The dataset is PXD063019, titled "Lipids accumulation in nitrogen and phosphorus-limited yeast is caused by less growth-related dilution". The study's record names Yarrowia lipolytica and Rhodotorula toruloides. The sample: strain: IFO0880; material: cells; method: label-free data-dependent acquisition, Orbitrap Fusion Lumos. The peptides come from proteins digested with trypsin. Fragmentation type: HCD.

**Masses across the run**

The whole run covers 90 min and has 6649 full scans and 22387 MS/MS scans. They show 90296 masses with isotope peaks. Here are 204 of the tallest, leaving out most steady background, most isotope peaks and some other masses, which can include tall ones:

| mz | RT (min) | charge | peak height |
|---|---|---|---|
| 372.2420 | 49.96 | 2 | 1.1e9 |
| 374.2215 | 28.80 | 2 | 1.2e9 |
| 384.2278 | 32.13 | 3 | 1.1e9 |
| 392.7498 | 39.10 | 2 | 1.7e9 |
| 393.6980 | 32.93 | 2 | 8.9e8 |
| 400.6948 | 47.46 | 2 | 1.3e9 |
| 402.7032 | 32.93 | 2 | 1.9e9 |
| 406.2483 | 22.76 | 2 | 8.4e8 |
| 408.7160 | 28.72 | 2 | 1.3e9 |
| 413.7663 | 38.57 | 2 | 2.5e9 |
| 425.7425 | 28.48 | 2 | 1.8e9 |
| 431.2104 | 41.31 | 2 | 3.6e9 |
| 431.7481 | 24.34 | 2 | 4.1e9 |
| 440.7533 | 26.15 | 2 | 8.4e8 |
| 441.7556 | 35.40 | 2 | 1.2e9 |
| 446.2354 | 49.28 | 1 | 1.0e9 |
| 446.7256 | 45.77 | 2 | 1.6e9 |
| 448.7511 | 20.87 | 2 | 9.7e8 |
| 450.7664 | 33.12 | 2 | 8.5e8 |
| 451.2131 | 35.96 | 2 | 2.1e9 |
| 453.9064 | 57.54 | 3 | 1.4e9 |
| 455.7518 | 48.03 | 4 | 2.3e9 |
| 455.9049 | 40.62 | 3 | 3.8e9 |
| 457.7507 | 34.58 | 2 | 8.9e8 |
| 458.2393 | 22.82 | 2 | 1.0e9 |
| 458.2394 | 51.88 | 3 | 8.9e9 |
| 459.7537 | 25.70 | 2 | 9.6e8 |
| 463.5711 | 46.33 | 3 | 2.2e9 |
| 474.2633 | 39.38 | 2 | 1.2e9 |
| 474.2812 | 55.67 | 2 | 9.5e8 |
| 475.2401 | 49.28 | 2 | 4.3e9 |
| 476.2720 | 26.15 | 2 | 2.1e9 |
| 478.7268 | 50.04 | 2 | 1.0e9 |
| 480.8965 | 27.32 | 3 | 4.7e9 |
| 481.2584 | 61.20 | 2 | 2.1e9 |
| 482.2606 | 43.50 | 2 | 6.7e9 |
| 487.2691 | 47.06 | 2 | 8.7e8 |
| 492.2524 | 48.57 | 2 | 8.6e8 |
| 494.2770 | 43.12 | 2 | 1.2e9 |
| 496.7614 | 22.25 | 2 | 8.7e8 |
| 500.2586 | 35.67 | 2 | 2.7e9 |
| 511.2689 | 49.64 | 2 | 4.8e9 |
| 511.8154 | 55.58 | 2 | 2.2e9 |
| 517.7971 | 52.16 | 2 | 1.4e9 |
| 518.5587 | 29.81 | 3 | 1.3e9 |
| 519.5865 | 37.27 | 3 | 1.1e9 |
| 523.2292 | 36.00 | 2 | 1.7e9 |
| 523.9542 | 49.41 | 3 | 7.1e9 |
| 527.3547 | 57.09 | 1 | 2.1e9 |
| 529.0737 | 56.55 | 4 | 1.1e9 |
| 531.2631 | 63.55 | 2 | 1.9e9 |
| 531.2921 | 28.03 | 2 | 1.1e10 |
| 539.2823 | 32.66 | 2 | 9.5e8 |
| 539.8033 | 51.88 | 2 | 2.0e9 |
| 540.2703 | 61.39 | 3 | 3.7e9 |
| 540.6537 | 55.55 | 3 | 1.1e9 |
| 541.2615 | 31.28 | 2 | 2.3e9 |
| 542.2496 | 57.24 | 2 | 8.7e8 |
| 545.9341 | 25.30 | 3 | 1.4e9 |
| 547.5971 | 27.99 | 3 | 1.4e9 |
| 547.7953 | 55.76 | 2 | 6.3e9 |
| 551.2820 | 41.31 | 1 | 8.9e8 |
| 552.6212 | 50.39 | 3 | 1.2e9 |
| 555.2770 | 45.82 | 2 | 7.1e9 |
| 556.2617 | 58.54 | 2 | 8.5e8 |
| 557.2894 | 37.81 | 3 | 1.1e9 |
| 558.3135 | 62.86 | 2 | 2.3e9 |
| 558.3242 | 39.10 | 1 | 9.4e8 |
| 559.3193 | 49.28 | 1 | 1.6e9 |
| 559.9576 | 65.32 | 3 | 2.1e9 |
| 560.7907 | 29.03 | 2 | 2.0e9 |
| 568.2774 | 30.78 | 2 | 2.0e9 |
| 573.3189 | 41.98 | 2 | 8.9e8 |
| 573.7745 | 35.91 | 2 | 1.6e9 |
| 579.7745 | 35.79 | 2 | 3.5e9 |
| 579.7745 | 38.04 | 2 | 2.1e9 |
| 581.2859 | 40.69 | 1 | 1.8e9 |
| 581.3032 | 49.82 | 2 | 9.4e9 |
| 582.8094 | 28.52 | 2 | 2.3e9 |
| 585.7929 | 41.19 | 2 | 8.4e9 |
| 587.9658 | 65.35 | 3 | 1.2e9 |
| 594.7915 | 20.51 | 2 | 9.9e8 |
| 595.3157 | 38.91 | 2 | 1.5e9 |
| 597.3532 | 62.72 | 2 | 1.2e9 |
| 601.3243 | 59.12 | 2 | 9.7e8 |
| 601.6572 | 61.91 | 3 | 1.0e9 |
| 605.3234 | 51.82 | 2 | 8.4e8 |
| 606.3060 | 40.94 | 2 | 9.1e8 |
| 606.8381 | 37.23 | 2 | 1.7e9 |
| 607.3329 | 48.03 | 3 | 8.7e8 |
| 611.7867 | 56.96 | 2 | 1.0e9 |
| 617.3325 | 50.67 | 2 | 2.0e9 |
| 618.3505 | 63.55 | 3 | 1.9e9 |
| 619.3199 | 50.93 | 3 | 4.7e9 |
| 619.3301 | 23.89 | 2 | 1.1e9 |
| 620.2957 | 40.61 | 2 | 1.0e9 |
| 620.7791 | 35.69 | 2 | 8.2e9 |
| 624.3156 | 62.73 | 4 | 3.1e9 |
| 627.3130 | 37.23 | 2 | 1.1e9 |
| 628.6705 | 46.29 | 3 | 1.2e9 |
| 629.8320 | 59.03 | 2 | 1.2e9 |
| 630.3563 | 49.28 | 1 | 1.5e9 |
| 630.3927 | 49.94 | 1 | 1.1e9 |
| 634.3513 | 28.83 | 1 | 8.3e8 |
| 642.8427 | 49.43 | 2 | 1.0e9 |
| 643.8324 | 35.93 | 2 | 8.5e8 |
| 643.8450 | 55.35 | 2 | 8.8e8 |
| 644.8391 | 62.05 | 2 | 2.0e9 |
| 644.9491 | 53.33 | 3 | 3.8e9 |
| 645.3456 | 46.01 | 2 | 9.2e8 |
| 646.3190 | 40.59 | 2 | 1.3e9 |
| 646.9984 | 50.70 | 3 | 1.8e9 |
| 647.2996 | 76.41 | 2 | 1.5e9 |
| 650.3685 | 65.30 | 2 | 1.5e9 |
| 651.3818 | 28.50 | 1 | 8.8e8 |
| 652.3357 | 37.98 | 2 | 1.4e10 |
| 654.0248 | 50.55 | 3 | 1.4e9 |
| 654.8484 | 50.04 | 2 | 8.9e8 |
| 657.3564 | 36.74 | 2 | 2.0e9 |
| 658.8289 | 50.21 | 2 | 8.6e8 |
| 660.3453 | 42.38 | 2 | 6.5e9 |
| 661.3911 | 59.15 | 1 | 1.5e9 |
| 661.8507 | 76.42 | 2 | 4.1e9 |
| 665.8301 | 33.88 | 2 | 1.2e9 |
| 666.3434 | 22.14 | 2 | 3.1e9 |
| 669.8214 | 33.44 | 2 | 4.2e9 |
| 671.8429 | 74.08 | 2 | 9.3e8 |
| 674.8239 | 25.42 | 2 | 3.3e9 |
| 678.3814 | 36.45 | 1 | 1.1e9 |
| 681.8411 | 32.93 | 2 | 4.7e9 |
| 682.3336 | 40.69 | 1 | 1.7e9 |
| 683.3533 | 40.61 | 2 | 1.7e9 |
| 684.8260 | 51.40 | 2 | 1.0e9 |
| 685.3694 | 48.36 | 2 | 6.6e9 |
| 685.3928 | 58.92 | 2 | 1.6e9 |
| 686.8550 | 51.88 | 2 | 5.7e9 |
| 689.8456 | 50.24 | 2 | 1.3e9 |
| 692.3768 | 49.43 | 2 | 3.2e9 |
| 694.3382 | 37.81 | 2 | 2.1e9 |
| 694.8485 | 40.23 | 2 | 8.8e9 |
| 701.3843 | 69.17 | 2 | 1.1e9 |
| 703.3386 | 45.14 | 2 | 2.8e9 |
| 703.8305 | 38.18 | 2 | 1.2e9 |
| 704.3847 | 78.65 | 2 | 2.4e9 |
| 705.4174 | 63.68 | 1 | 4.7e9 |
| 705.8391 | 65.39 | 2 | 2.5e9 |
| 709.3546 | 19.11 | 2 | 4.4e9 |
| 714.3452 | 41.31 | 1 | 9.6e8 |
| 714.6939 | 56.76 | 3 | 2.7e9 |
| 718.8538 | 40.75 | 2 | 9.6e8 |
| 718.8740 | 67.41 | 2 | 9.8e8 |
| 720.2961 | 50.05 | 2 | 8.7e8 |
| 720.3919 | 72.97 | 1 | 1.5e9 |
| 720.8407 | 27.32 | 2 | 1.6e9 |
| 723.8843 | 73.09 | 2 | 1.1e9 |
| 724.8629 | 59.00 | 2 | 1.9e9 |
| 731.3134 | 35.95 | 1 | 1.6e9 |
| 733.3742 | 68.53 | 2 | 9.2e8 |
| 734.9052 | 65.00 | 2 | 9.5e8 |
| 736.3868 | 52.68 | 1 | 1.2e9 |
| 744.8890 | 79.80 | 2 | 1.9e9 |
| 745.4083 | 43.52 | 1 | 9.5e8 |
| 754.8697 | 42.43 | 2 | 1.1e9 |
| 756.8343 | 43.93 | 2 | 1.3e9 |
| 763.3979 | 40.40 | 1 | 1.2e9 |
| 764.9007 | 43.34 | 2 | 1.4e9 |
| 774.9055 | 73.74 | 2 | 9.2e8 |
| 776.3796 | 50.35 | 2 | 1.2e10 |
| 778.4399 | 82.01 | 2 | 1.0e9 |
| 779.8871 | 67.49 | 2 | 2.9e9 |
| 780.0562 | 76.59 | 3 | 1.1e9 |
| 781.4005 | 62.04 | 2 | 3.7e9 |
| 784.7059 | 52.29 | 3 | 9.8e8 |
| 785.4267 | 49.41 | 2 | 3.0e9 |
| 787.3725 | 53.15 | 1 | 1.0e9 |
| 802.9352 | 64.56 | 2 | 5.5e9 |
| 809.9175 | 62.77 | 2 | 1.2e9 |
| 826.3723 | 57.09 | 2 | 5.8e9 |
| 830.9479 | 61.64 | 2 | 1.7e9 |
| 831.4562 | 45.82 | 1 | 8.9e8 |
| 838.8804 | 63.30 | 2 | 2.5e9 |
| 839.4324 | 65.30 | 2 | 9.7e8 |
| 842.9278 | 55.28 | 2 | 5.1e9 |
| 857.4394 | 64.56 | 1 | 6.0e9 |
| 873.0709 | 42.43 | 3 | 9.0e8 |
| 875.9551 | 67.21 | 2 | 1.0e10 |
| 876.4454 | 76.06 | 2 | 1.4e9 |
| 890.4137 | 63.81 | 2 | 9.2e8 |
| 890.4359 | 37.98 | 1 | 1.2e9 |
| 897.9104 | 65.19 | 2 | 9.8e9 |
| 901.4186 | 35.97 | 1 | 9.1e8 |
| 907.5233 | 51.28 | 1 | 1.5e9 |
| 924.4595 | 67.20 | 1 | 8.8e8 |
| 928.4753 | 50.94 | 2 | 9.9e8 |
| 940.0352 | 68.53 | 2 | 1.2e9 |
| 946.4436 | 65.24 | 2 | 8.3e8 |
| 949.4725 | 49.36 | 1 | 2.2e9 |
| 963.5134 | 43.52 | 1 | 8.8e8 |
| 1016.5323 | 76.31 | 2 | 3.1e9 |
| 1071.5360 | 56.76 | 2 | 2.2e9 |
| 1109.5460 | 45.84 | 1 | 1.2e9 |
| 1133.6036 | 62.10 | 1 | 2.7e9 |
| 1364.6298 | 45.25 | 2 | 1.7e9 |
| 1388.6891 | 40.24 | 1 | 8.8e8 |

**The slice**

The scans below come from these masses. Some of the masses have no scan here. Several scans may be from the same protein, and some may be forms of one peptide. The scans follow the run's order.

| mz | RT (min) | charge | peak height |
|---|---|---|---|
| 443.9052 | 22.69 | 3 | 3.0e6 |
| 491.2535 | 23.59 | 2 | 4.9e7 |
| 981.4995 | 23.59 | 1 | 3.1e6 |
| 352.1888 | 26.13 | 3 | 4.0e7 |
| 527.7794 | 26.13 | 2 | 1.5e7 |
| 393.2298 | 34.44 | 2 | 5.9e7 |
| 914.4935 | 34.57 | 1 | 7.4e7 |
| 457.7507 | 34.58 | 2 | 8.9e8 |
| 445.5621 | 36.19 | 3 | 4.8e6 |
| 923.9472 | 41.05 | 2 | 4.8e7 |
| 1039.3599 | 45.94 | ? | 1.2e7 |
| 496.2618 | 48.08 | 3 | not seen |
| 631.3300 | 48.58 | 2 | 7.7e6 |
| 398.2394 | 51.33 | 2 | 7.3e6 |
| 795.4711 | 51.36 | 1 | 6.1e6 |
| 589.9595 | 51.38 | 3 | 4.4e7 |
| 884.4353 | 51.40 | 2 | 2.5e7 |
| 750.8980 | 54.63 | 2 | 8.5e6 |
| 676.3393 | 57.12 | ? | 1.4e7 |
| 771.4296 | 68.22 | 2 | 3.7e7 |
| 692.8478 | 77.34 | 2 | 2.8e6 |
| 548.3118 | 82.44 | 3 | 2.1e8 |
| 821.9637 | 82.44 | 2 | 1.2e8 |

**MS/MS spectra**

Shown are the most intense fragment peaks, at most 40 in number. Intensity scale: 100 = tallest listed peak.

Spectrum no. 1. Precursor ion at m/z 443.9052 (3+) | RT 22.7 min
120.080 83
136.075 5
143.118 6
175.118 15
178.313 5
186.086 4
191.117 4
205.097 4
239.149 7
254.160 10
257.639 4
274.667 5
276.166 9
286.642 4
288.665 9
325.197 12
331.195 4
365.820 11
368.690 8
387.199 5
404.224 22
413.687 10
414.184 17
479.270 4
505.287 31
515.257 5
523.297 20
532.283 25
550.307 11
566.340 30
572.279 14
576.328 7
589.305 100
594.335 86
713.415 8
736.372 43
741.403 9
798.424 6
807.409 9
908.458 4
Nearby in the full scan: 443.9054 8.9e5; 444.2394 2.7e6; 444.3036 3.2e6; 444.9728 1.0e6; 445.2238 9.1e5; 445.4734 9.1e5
Proposed peptide: RPAPTAFGQQTR
Confidence in the match: confident
Other candidates: none
Protein: acetylglutamate kinase (FGENESH: predicted gene_10.67, A0A0K3CIA0)
Annotation:
y1: 175.118
y2: 276.166
y3: 404.224
y4: 532.283
y5: 589.305
y6: 736.372
y6^2+: 368.690
y7: 807.409
y8: 908.458
b2: 254.160
b3: 325.197
b5: 523.297
b6: 594.335
b7: 741.403
b8: 798.424
y3-NH3: 387.199
y4-NH3: 515.257
y4-H2O^2+: 257.639
y5-NH3: 572.279
y5-NH3^2+: 286.642
b5-H2O: 505.287
b6-H2O: 576.328
b6-H2O^2+: 288.665
a6: 566.340
internal GQ: 186.086
internal FG: 205.097
imm(F): 120.080

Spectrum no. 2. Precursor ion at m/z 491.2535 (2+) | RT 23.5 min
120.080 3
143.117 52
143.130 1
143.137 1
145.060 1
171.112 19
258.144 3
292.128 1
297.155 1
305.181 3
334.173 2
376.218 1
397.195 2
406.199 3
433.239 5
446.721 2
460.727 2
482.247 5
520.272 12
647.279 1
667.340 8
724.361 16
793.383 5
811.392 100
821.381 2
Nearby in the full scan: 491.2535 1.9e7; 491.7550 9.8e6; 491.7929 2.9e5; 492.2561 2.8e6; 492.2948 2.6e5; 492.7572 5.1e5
Proposed peptide: AVSGFSGAGTK
Confidence in the match: confident
Other candidates: none
Protein: acetylglutamate kinase (FGENESH: predicted gene_10.67, A0A0K3CIA0)
Annotation:
y3: 305.181
y4: 376.218
y5: 433.239
y6: 520.272
y7: 667.340
y7^2+: 334.173
y8: 724.361
y9: 811.392
y9^2+: 406.199
b2: 171.112
b3: 258.144
y9-H2O: 793.383
y9-H2O^2+: 397.195
b4-H2O: 297.155
a2: 143.117
prec-H2O^2+: 482.247
internal SG: 145.060
internal SGF: 292.128
imm(F): 120.080

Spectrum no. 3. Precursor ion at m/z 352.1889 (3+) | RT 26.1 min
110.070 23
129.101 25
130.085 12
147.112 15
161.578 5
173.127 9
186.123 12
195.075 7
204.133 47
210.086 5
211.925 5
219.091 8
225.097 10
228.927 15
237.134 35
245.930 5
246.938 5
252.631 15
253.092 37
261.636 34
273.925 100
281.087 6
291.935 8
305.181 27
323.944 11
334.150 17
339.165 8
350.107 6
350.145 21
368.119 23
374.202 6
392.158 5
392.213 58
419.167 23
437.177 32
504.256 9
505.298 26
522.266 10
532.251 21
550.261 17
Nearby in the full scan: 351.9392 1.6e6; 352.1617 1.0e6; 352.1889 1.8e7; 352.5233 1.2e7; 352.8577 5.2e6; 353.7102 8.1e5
Proposed peptide: PDHSLLSTGK
Confidence in the match: confident
Other candidates: none
Protein: Replication factor C subunit 5 (AAT19DRAFT_13995, A0A2T0AAD0)
Annotation:
y1: 147.112
y2: 204.133
y3: 305.181
y4: 392.213
y5: 505.298
b3: 350.145
b4: 437.177
b4^2+: 219.091
b5: 550.261
y1-H2O: 129.101
y1-NH3: 130.085
y2-H2O: 186.123
y4-H2O: 374.202
b2-H2O: 195.075
b4-H2O: 419.167
b4-H2O^2+: 210.086
b5-H2O: 532.251
a5: 522.266
internal HS: 225.097
internal DH: 253.092
imm(H): 110.070

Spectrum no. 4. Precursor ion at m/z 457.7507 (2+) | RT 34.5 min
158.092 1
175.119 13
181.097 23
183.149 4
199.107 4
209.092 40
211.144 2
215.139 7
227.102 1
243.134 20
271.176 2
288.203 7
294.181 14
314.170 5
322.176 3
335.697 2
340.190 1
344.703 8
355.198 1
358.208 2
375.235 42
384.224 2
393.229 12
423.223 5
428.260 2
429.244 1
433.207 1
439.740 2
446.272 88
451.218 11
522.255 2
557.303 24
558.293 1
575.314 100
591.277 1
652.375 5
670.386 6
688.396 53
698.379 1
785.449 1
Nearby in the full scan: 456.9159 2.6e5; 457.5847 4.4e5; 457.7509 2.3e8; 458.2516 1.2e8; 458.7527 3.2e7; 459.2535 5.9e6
Proposed peptide: EPIEASIR
Confidence in the match: confident
Other candidates: none
Protein: acetylglutamate kinase (FGENESH: predicted gene_10.67, A0A0K3CIA0)
Annotation:
y1: 175.119
y2: 288.203
y3: 375.235
y4: 446.272
y5: 575.314
y6: 688.396
y6^2+: 344.703
y7: 785.449
y7^2+: 393.229
b2: 227.102
b3: 340.190
y1-NH3: 158.092
y2-NH3: 271.176
y3-NH3: 358.208
y4-H2O: 428.260
y4-NH3: 429.244
y5-H2O: 557.303
y5-NH3: 558.293
y6-H2O: 670.386
y6-H2O^2+: 335.697
y7-H2O^2+: 384.224
b2-H2O: 209.092
b3-H2O: 322.176
b4-H2O: 451.218
b5-H2O: 522.255
a2: 199.107
internal PI-CO: 183.149
internal PI: 211.144
internal IE-CO: 215.139
internal IE: 243.134
internal IEA: 314.170

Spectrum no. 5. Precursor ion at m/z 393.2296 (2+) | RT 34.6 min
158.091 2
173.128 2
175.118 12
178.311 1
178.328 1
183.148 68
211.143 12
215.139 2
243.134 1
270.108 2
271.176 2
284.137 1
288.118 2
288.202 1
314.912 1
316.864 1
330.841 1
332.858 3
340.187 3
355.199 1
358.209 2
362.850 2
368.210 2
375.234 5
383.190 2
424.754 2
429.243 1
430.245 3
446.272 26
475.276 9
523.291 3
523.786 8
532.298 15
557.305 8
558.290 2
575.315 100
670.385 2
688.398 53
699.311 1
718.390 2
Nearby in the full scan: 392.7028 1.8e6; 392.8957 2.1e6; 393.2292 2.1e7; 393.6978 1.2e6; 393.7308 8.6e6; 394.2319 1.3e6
Relative to scan 4, the neutral mass is about 129.04 Da lighter. Recurring here: that scan's y1, y2, y3, y4, y5 and y6. Moved by the same mass: scan 4's b3 to 211.143 (b2 here).
Proposed peptide: PIEASIR
Confidence in the match: confident
Other candidates: none
Protein: acetylglutamate kinase (FGENESH: predicted gene_10.67, A0A0K3CIA0)
Annotation:
y1: 175.118
y2: 288.202
y3: 375.234
y4: 446.272
y5: 575.315
y6: 688.398
b2: 211.143
b3: 340.187
y1-NH3: 158.091
y2-NH3: 271.176
y3-NH3: 358.209
y4-NH3: 429.243
y5-H2O: 557.305
y5-NH3: 558.290
y6-H2O: 670.385
a2: 183.148
internal IE-CO: 215.139
internal IE: 243.134
internal EAS-H2O: 270.108
internal EAS: 288.118

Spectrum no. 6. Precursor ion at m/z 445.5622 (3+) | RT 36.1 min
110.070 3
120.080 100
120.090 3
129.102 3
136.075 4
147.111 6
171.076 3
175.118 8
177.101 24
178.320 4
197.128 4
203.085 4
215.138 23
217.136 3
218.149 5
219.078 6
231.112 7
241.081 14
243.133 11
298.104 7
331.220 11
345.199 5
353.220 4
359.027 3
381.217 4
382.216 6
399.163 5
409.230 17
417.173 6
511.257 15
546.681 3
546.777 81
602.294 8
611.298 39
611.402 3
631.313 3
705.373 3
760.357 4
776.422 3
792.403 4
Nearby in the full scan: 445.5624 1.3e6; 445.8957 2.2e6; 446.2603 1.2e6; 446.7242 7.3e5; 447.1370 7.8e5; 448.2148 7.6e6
Proposed peptide: LEAMLETTDRR
Confidence in the match: confident
Other candidates: none
Protein: Nucleolar complex-associated protein 3 (FGENESH: predicted gene_1.709, A0A0K3C7P2)
Annotation:
y1: 175.118
y2: 331.220
y8^2+: 511.257
y9^2+: 546.777
y10^2+: 611.298
b2: 243.133
y5-NH3: 631.313
y6-NH3: 760.357
y10-H2O^2+: 602.294
a2: 215.138
internal AM: 203.085

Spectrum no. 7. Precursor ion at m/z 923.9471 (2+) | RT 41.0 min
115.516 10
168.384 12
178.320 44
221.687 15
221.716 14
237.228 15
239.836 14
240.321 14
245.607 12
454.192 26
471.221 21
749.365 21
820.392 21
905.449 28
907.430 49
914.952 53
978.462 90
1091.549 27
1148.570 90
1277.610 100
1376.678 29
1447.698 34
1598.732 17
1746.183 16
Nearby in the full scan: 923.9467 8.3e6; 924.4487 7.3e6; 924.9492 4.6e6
Proposed peptide: QAAEAVEGIASASGTGAGSGR
Confidence in the match: fairly confident
Other candidates: none
Protein: BY PROTMAP: gi|472583726|gb|EMS21350.1| mitochondrial carrier protein, family 25 [Rhodosporidium toruloides NP11] gi|647403222|emb|CDR49364.1| RHTO0S26e00254g1_1 [Rhodosporidium toruloides] (FGENESH: predicted gene_4.140, A0A0K3CC76)
Annotation:
y10: 820.392
y11: 907.430
y12: 978.462
y13: 1091.549
y14: 1148.570
y15: 1277.610
y16: 1376.678
b5: 471.221
b5-NH3: 454.192
b19-NH3: 1598.732
prec-H2O^2+: 914.952

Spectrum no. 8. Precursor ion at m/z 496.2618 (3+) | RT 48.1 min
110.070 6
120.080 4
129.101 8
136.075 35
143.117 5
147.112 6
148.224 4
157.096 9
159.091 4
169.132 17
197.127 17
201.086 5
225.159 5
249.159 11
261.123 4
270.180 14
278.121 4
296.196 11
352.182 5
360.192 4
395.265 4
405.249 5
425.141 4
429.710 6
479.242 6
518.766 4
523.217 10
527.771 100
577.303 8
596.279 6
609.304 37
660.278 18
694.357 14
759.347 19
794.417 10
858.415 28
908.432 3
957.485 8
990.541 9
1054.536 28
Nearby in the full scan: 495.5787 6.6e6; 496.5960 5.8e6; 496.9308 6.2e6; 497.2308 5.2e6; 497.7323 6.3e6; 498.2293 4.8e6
Proposed peptide: VGLYPVVVHGM[+15.9949]GDK
Confidence in the match: confident
Other candidates: none
Protein: acetylglutamate kinase (FGENESH: predicted gene_10.67, A0A0K3CIA0)
Annotation:
y1: 147.112
y5: 523.217
y6: 660.278
y7: 759.347
y8: 858.415
y8^2+: 429.710
y9: 957.485
y9^2+: 479.242
y10: 1054.536
y10^2+: 527.771
y11^2+: 609.304
y13^2+: 694.357
b2: 157.096
b3: 270.180
y6-CH4SO: 596.279
y8-CH4SO: 794.417
y10-CH4SO: 990.541
y10-H2O^2+: 518.766
y11-CH4SO^2+: 577.303
a2: 129.101
internal PV-CO: 169.132
internal PV: 197.127
internal YP: 261.123
internal PVV: 296.196
internal YPV: 360.192
internal PVVV: 395.265
imm(H): 110.070
imm(Y): 136.075

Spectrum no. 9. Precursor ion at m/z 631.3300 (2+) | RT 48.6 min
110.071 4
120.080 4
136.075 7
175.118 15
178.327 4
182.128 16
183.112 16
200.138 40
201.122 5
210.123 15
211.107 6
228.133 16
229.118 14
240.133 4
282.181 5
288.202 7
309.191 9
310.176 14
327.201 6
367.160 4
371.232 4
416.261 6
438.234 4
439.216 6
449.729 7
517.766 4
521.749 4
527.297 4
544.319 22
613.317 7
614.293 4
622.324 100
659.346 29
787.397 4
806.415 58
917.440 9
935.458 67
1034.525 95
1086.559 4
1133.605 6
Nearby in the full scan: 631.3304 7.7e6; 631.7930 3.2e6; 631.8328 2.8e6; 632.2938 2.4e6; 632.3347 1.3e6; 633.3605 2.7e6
Proposed peptide: QVVEFDQQLR
Confidence in the match: confident
Other candidates: none
Protein: RINT-1 family protein (AAT19DRAFT_15997, A0A2T0A5E6)
Annotation:
y1: 175.118
y2: 288.202
y3: 416.261
y4: 544.319
y5: 659.346
y6: 806.415
y7: 935.458
y8: 1034.525
y8^2+: 517.766
b2: 228.133
b3: 327.201
y4-NH3: 527.297
y7-H2O: 917.440
b2-H2O: 210.123
b2-NH3: 211.107
b3-H2O: 309.191
b3-NH3: 310.176
b4-H2O: 438.234
b4-NH3: 439.216
a2: 200.138
prec-H2O^2+: 622.324
internal VE-CO: 201.122
internal VE: 229.118
imm(F): 120.080

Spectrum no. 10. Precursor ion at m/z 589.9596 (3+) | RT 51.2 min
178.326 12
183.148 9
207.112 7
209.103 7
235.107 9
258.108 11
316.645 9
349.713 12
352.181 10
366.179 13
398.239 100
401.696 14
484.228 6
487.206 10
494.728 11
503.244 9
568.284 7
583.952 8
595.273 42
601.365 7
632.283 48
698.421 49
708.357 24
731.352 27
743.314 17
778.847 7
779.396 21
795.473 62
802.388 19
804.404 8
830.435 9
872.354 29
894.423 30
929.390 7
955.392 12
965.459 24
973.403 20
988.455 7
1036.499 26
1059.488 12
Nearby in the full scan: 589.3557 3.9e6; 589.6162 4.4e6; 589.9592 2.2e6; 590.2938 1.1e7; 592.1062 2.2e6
Proposed peptide: HAQFSGDETPPIELAR
Confidence in the match: fairly confident
Other candidates: none
Protein: Uncharacterized protein (FGENESH: predicted gene_6.189, A0A0K3CJQ9)
Annotation:
y5: 601.365
y6: 698.421
y6^2+: 349.713
y7: 795.473
y7^2+: 398.239
b2: 209.103
b4: 484.228
b7: 743.314
b8: 872.354
b9: 973.403
b9^2+: 487.206
b9-H2O: 955.392
b12-NH3^2+: 632.283
prec-H2O^3+: 583.952
internal FS-CO: 207.112
internal FS: 235.107
Apparently also in the isolation window: RM[+15.9949]AQEVAADALGDEFK [z=3] - b4 503.244, y5 595.273, y6 708.357, b6 731.352, y7 779.396, b7 802.388, y8 894.423, y9 965.459, b9 988.455, y10 1036.499, b10 1059.488

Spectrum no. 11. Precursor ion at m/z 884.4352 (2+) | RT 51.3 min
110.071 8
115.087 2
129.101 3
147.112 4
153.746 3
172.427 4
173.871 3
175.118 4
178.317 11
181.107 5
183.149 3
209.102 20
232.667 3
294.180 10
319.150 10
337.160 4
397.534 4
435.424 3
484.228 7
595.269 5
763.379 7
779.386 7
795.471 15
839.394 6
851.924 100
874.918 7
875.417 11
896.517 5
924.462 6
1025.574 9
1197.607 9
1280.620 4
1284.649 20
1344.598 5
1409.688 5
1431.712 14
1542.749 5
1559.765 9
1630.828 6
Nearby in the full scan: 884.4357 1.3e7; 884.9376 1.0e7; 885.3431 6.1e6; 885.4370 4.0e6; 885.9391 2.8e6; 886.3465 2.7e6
The same neutral mass as scan 10, in a different charge state and at about the same time. Shared peaks include scan 10's b2, b4 and y7.
Proposed peptide: HAQFSGDETPPIELAR
Confidence in the match: confident
Other candidates: none
Protein: Uncharacterized protein (FGENESH: predicted gene_6.189, A0A0K3CJQ9)
Annotation:
y1: 175.118
y7: 795.471
y8: 896.517
y11: 1197.607
y12: 1284.649
y13: 1431.712
y14: 1559.765
b2: 209.102
b3: 337.160
b4: 484.228
y14-NH3: 1542.749
b3-H2O: 319.150
a2: 181.107
imm(H): 110.071

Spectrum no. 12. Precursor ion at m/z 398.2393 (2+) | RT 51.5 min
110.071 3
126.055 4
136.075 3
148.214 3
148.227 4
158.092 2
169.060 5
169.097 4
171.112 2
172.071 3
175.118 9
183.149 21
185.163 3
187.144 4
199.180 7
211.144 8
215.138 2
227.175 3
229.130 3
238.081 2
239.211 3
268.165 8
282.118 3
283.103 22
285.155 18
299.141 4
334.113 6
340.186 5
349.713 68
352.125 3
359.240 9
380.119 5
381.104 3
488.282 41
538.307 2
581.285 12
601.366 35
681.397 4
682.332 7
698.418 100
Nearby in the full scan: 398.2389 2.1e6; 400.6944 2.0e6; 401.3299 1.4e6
Against scan 10, this peptide measures about 972.39 Da lighter. The peaks in common include that scan's y5, y6 and y6^2+.
Proposed peptide: PPIELAR
Confidence in the match: confident
Other candidates: none
Protein: Uncharacterized protein (FGENESH: predicted gene_6.189, A0A0K3CJQ9)
Annotation:
y1: 175.118
y3: 359.240
y4: 488.282
y5: 601.366
y6: 698.418
y6^2+: 349.713
y1-NH3: 158.092
y2-NH3: 229.130
y6-NH3: 681.397
internal PI-CO: 183.149
internal PI: 211.144
internal PIE: 340.186

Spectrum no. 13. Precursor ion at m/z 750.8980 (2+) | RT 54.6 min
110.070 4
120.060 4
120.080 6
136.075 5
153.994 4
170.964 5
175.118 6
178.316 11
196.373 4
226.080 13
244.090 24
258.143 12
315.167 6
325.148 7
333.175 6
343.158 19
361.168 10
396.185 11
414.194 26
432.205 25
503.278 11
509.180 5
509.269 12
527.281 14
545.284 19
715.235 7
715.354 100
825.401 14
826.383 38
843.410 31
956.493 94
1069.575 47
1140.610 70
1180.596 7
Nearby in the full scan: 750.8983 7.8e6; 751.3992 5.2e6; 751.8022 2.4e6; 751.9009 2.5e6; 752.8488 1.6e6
Proposed peptide: SSSVAIIQPDN[+0.9840]LQK
Confidence in the match: tentative
Other candidates: SSSVAIIQPDNLQ[+0.9840]K [doubtful]
The doubt is over which residue is modified.
Protein: acetylglutamate kinase (FGENESH: predicted gene_10.67, A0A0K3CIA0)
Annotation for the first candidate:
y4: 503.278
y6: 715.354
y7: 843.410
y8: 956.493
y9: 1069.575
y10: 1140.610
b4: 361.168
b5: 432.205
b6: 545.284
y2-NH3: 258.143
y7-H2O: 825.401
y7-NH3: 826.383
b3-H2O: 244.090
b4-H2O: 343.158
b5-H2O: 414.194
b6-H2O: 527.281
a4: 333.175

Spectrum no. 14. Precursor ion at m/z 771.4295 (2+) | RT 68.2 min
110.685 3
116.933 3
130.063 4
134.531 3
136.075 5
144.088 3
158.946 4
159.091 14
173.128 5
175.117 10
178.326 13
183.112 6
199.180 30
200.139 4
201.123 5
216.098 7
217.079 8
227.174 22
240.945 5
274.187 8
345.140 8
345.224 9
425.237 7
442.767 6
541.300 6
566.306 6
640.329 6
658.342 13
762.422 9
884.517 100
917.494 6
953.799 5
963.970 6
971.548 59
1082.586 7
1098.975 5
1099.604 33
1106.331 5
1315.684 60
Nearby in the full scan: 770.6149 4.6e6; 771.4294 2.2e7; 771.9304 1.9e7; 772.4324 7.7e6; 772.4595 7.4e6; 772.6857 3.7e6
Proposed peptide: ILSEQSPESLLAVR
Confidence in the match: confident
Other candidates: none
Protein: Replication factor C subunit 5 (AAT19DRAFT_13995, A0A2T0AAD0)
Annotation:
y1: 175.117
y2: 274.187
y3: 345.224
y8: 884.517
y8^2+: 442.767
y9: 971.548
y10: 1099.604
y12: 1315.684
b2: 227.174
b6: 658.342
y10-NH3: 1082.586
y10-H2O^2+: 541.300
b4-H2O: 425.237
b6-H2O: 640.329
a2: 199.180
prec-H2O^2+: 762.422
internal LS-CO: 173.128
internal LS-H2O: 183.112
internal LS: 201.123
internal QS: 216.098
internal SE: 217.079
internal SEQ: 345.140

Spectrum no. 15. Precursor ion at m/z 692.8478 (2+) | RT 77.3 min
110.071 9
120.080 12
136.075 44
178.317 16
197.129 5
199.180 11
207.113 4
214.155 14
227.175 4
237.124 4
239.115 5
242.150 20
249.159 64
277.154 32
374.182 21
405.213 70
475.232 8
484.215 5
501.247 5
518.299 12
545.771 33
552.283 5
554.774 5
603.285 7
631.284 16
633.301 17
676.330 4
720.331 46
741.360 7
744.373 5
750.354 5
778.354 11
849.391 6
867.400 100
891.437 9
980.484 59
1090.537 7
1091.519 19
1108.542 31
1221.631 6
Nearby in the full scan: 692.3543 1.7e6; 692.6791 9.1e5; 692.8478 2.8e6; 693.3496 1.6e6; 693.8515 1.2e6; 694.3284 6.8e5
Proposed peptide: YLQIFSSATHFA
Confidence in the match: confident
Other candidates: none
Protein: acetylglutamate kinase (FGENESH: predicted gene_10.67, A0A0K3CIA0)
Annotation:
y2: 237.124
y3: 374.182
y4: 475.232
y6: 633.301
y7: 720.331
y8: 867.400
y9: 980.484
y10: 1108.542
y10^2+: 554.774
y11: 1221.631
b2: 277.154
b3: 405.213
b4: 518.299
y8-H2O: 849.391
y10-H2O: 1090.537
y10-NH3: 1091.519
y10-H2O^2+: 545.771
a2: 249.159
internal LQ-CO: 214.155
internal TH: 239.115
internal LQ: 242.150
imm(H): 110.071
imm(F): 120.080
imm(Y): 136.075

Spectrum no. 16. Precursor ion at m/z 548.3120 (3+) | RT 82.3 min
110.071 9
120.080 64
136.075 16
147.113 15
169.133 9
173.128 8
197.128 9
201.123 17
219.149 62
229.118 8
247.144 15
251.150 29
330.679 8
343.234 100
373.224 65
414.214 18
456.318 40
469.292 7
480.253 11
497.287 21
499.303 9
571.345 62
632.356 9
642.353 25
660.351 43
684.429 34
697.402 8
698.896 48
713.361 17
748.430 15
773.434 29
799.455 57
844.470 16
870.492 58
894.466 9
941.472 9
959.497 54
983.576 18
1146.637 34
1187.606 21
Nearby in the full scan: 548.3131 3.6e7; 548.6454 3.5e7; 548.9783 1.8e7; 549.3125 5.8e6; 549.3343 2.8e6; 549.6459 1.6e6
Proposed peptide: FVLHYIADLDIPVK
Confidence in the match: confident
Other candidates: none
Protein: Phosphomannomutase (RHTO0S_01e17150g, A0A061ANC2)
Annotation:
y1: 147.113
y3: 343.234
y4: 456.318
y5: 571.345
y6: 684.429
y7: 799.455
y8: 870.492
y9: 983.576
y10: 1146.637
y11^2+: 642.353
y12^2+: 698.896
y13^2+: 748.430
b2: 247.144
b4: 497.287
b5: 660.351
b5^2+: 330.679
b6: 773.434
b7: 844.470
b8: 959.497
b8^2+: 480.253
b10: 1187.606
a2: 219.149
a4: 469.292
a5: 632.356
internal PV-CO: 169.133
internal PV: 197.128
internal DL-CO: 201.123
internal DL: 229.118
internal LH: 251.150
internal LHY: 414.214
imm(H): 110.071
imm(F): 120.080
imm(Y): 136.075

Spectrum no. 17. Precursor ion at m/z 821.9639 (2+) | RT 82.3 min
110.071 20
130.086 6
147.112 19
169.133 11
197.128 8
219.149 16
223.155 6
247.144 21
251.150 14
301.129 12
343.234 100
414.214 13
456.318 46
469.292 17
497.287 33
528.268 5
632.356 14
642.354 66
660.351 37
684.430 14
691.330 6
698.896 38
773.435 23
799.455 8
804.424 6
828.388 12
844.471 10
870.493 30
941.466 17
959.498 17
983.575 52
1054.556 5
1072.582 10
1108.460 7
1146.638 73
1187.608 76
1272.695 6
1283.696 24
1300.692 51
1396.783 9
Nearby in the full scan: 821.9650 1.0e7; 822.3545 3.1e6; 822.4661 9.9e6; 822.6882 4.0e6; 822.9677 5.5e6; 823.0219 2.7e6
Same neutral mass as scan 16, in a different charge state and at about the same time. The peaks in common include that scan's y4, y6, y7, y8, y9, y10, y11^2+ and y12^2+.
Proposed peptide: FVLHYIADLDIPVK
Confidence in the match: confident
Other candidates: none
Protein: Phosphomannomutase (RHTO0S_01e17150g, A0A061ANC2)
Annotation:
y1: 147.112
y3: 343.234
y4: 456.318
y6: 684.430
y7: 799.455
y8: 870.493
y9: 983.575
y10: 1146.638
y11: 1283.696
y11^2+: 642.354
y12: 1396.783
y12^2+: 698.896
b2: 247.144
b4: 497.287
b5: 660.351
b6: 773.435
b7: 844.471
b8: 959.498
b9: 1072.582
b10: 1187.608
b11: 1300.692
y1-NH3: 130.086
a2: 219.149
a4: 469.292
a5: 632.356
a11: 1272.695
internal PV-CO: 169.133
internal PV: 197.128
internal LH-CO: 223.155
internal LH: 251.150
internal HY: 301.129
internal LHY: 414.214
imm(H): 110.071

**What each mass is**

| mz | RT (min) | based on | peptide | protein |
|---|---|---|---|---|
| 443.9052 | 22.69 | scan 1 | RPAPTAFGQQTR | acetylglutamate kinase (A0A0K3CIA0) |
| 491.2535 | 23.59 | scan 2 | AVSGFSGAGTK | acetylglutamate kinase (A0A0K3CIA0) |
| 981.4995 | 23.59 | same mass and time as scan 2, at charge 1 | AVSGFSGAGTK | acetylglutamate kinase (A0A0K3CIA0) |
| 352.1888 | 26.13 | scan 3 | PDHSLLSTGK | Replication factor C subunit 5 (A0A2T0AAD0) |
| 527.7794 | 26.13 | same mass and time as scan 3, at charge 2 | PDHSLLSTGK | Replication factor C subunit 5 (A0A2T0AAD0) |
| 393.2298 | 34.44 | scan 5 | PIEASIR | acetylglutamate kinase (A0A0K3CIA0) |
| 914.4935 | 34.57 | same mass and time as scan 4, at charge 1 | EPIEASIR | acetylglutamate kinase (A0A0K3CIA0) |
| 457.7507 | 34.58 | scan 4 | EPIEASIR | acetylglutamate kinase (A0A0K3CIA0) |
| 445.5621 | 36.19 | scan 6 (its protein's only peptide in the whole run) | LEAMLETTDRR | Nucleolar complex-associated protein 3 (A0A0K3C7P2) (rests on one peptide) |
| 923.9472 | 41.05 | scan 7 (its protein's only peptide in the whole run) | QAAEAVEGIASASGTGAGSGR | BY PROTMAP: gi|472583726|gb|EMS21350.1| mitochondrial carrier protein, family 25 [Rhodosporidium toruloides NP11] gi|647403222|emb|CDR49364.1| RHTO0S26e00254g1_1 [Rhodosporidium toruloides] (A0A0K3CC76) (rests on one peptide) |
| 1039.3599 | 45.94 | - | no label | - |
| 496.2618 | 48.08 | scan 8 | VGLYPVVVHGM[+15.9949]GDK | acetylglutamate kinase (A0A0K3CIA0) |
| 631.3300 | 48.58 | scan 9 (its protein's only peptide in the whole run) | QVVEFDQQLR | RINT-1 family protein (A0A2T0A5E6) (rests on one peptide) |
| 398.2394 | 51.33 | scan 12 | PPIELAR | Uncharacterized protein (A0A0K3CJQ9) |
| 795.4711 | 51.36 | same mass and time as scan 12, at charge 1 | PPIELAR | Uncharacterized protein (A0A0K3CJQ9) |
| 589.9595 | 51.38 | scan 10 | HAQFSGDETPPIELAR | Uncharacterized protein (A0A0K3CJQ9) |
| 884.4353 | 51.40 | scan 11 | HAQFSGDETPPIELAR | Uncharacterized protein (A0A0K3CJQ9) |
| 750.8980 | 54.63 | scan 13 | SSSVAIIQPDN[+0.9840]LQK (site uncertain) | acetylglutamate kinase (A0A0K3CIA0) |
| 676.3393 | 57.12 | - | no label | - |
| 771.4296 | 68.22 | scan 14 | ILSEQSPESLLAVR | Replication factor C subunit 5 (A0A2T0AAD0) |
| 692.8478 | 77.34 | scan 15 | YLQIFSSATHFA | acetylglutamate kinase (A0A0K3CIA0) |
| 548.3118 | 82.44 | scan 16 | FVLHYIADLDIPVK | Phosphomannomutase (A0A061ANC2) |
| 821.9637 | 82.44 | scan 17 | FVLHYIADLDIPVK | Phosphomannomutase (A0A061ANC2) |

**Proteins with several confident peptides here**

- Scans 1, 2, 4, 5, 8, 13 and 15: 7 peptides of acetylglutamate kinase (FGENESH: predicted gene_10.67, A0A0K3CIA0). These scans cover residues 96-107, 133-146, 227-234, 330-343, 549-560 and 735-745 of its 909 residues.
- Scans 3 and 14: 2 peptides of Replication factor C subunit 5 (AAT19DRAFT_13995, A0A2T0AAD0). These scans cover residues 244-253 and 278-291 of its 368 residues.
- Scans 10, 11 and 12: 2 peptides of Uncharacterized protein (FGENESH: predicted gene_6.189, A0A0K3CJQ9). These scans cover residues 365-380 of its 643 residues.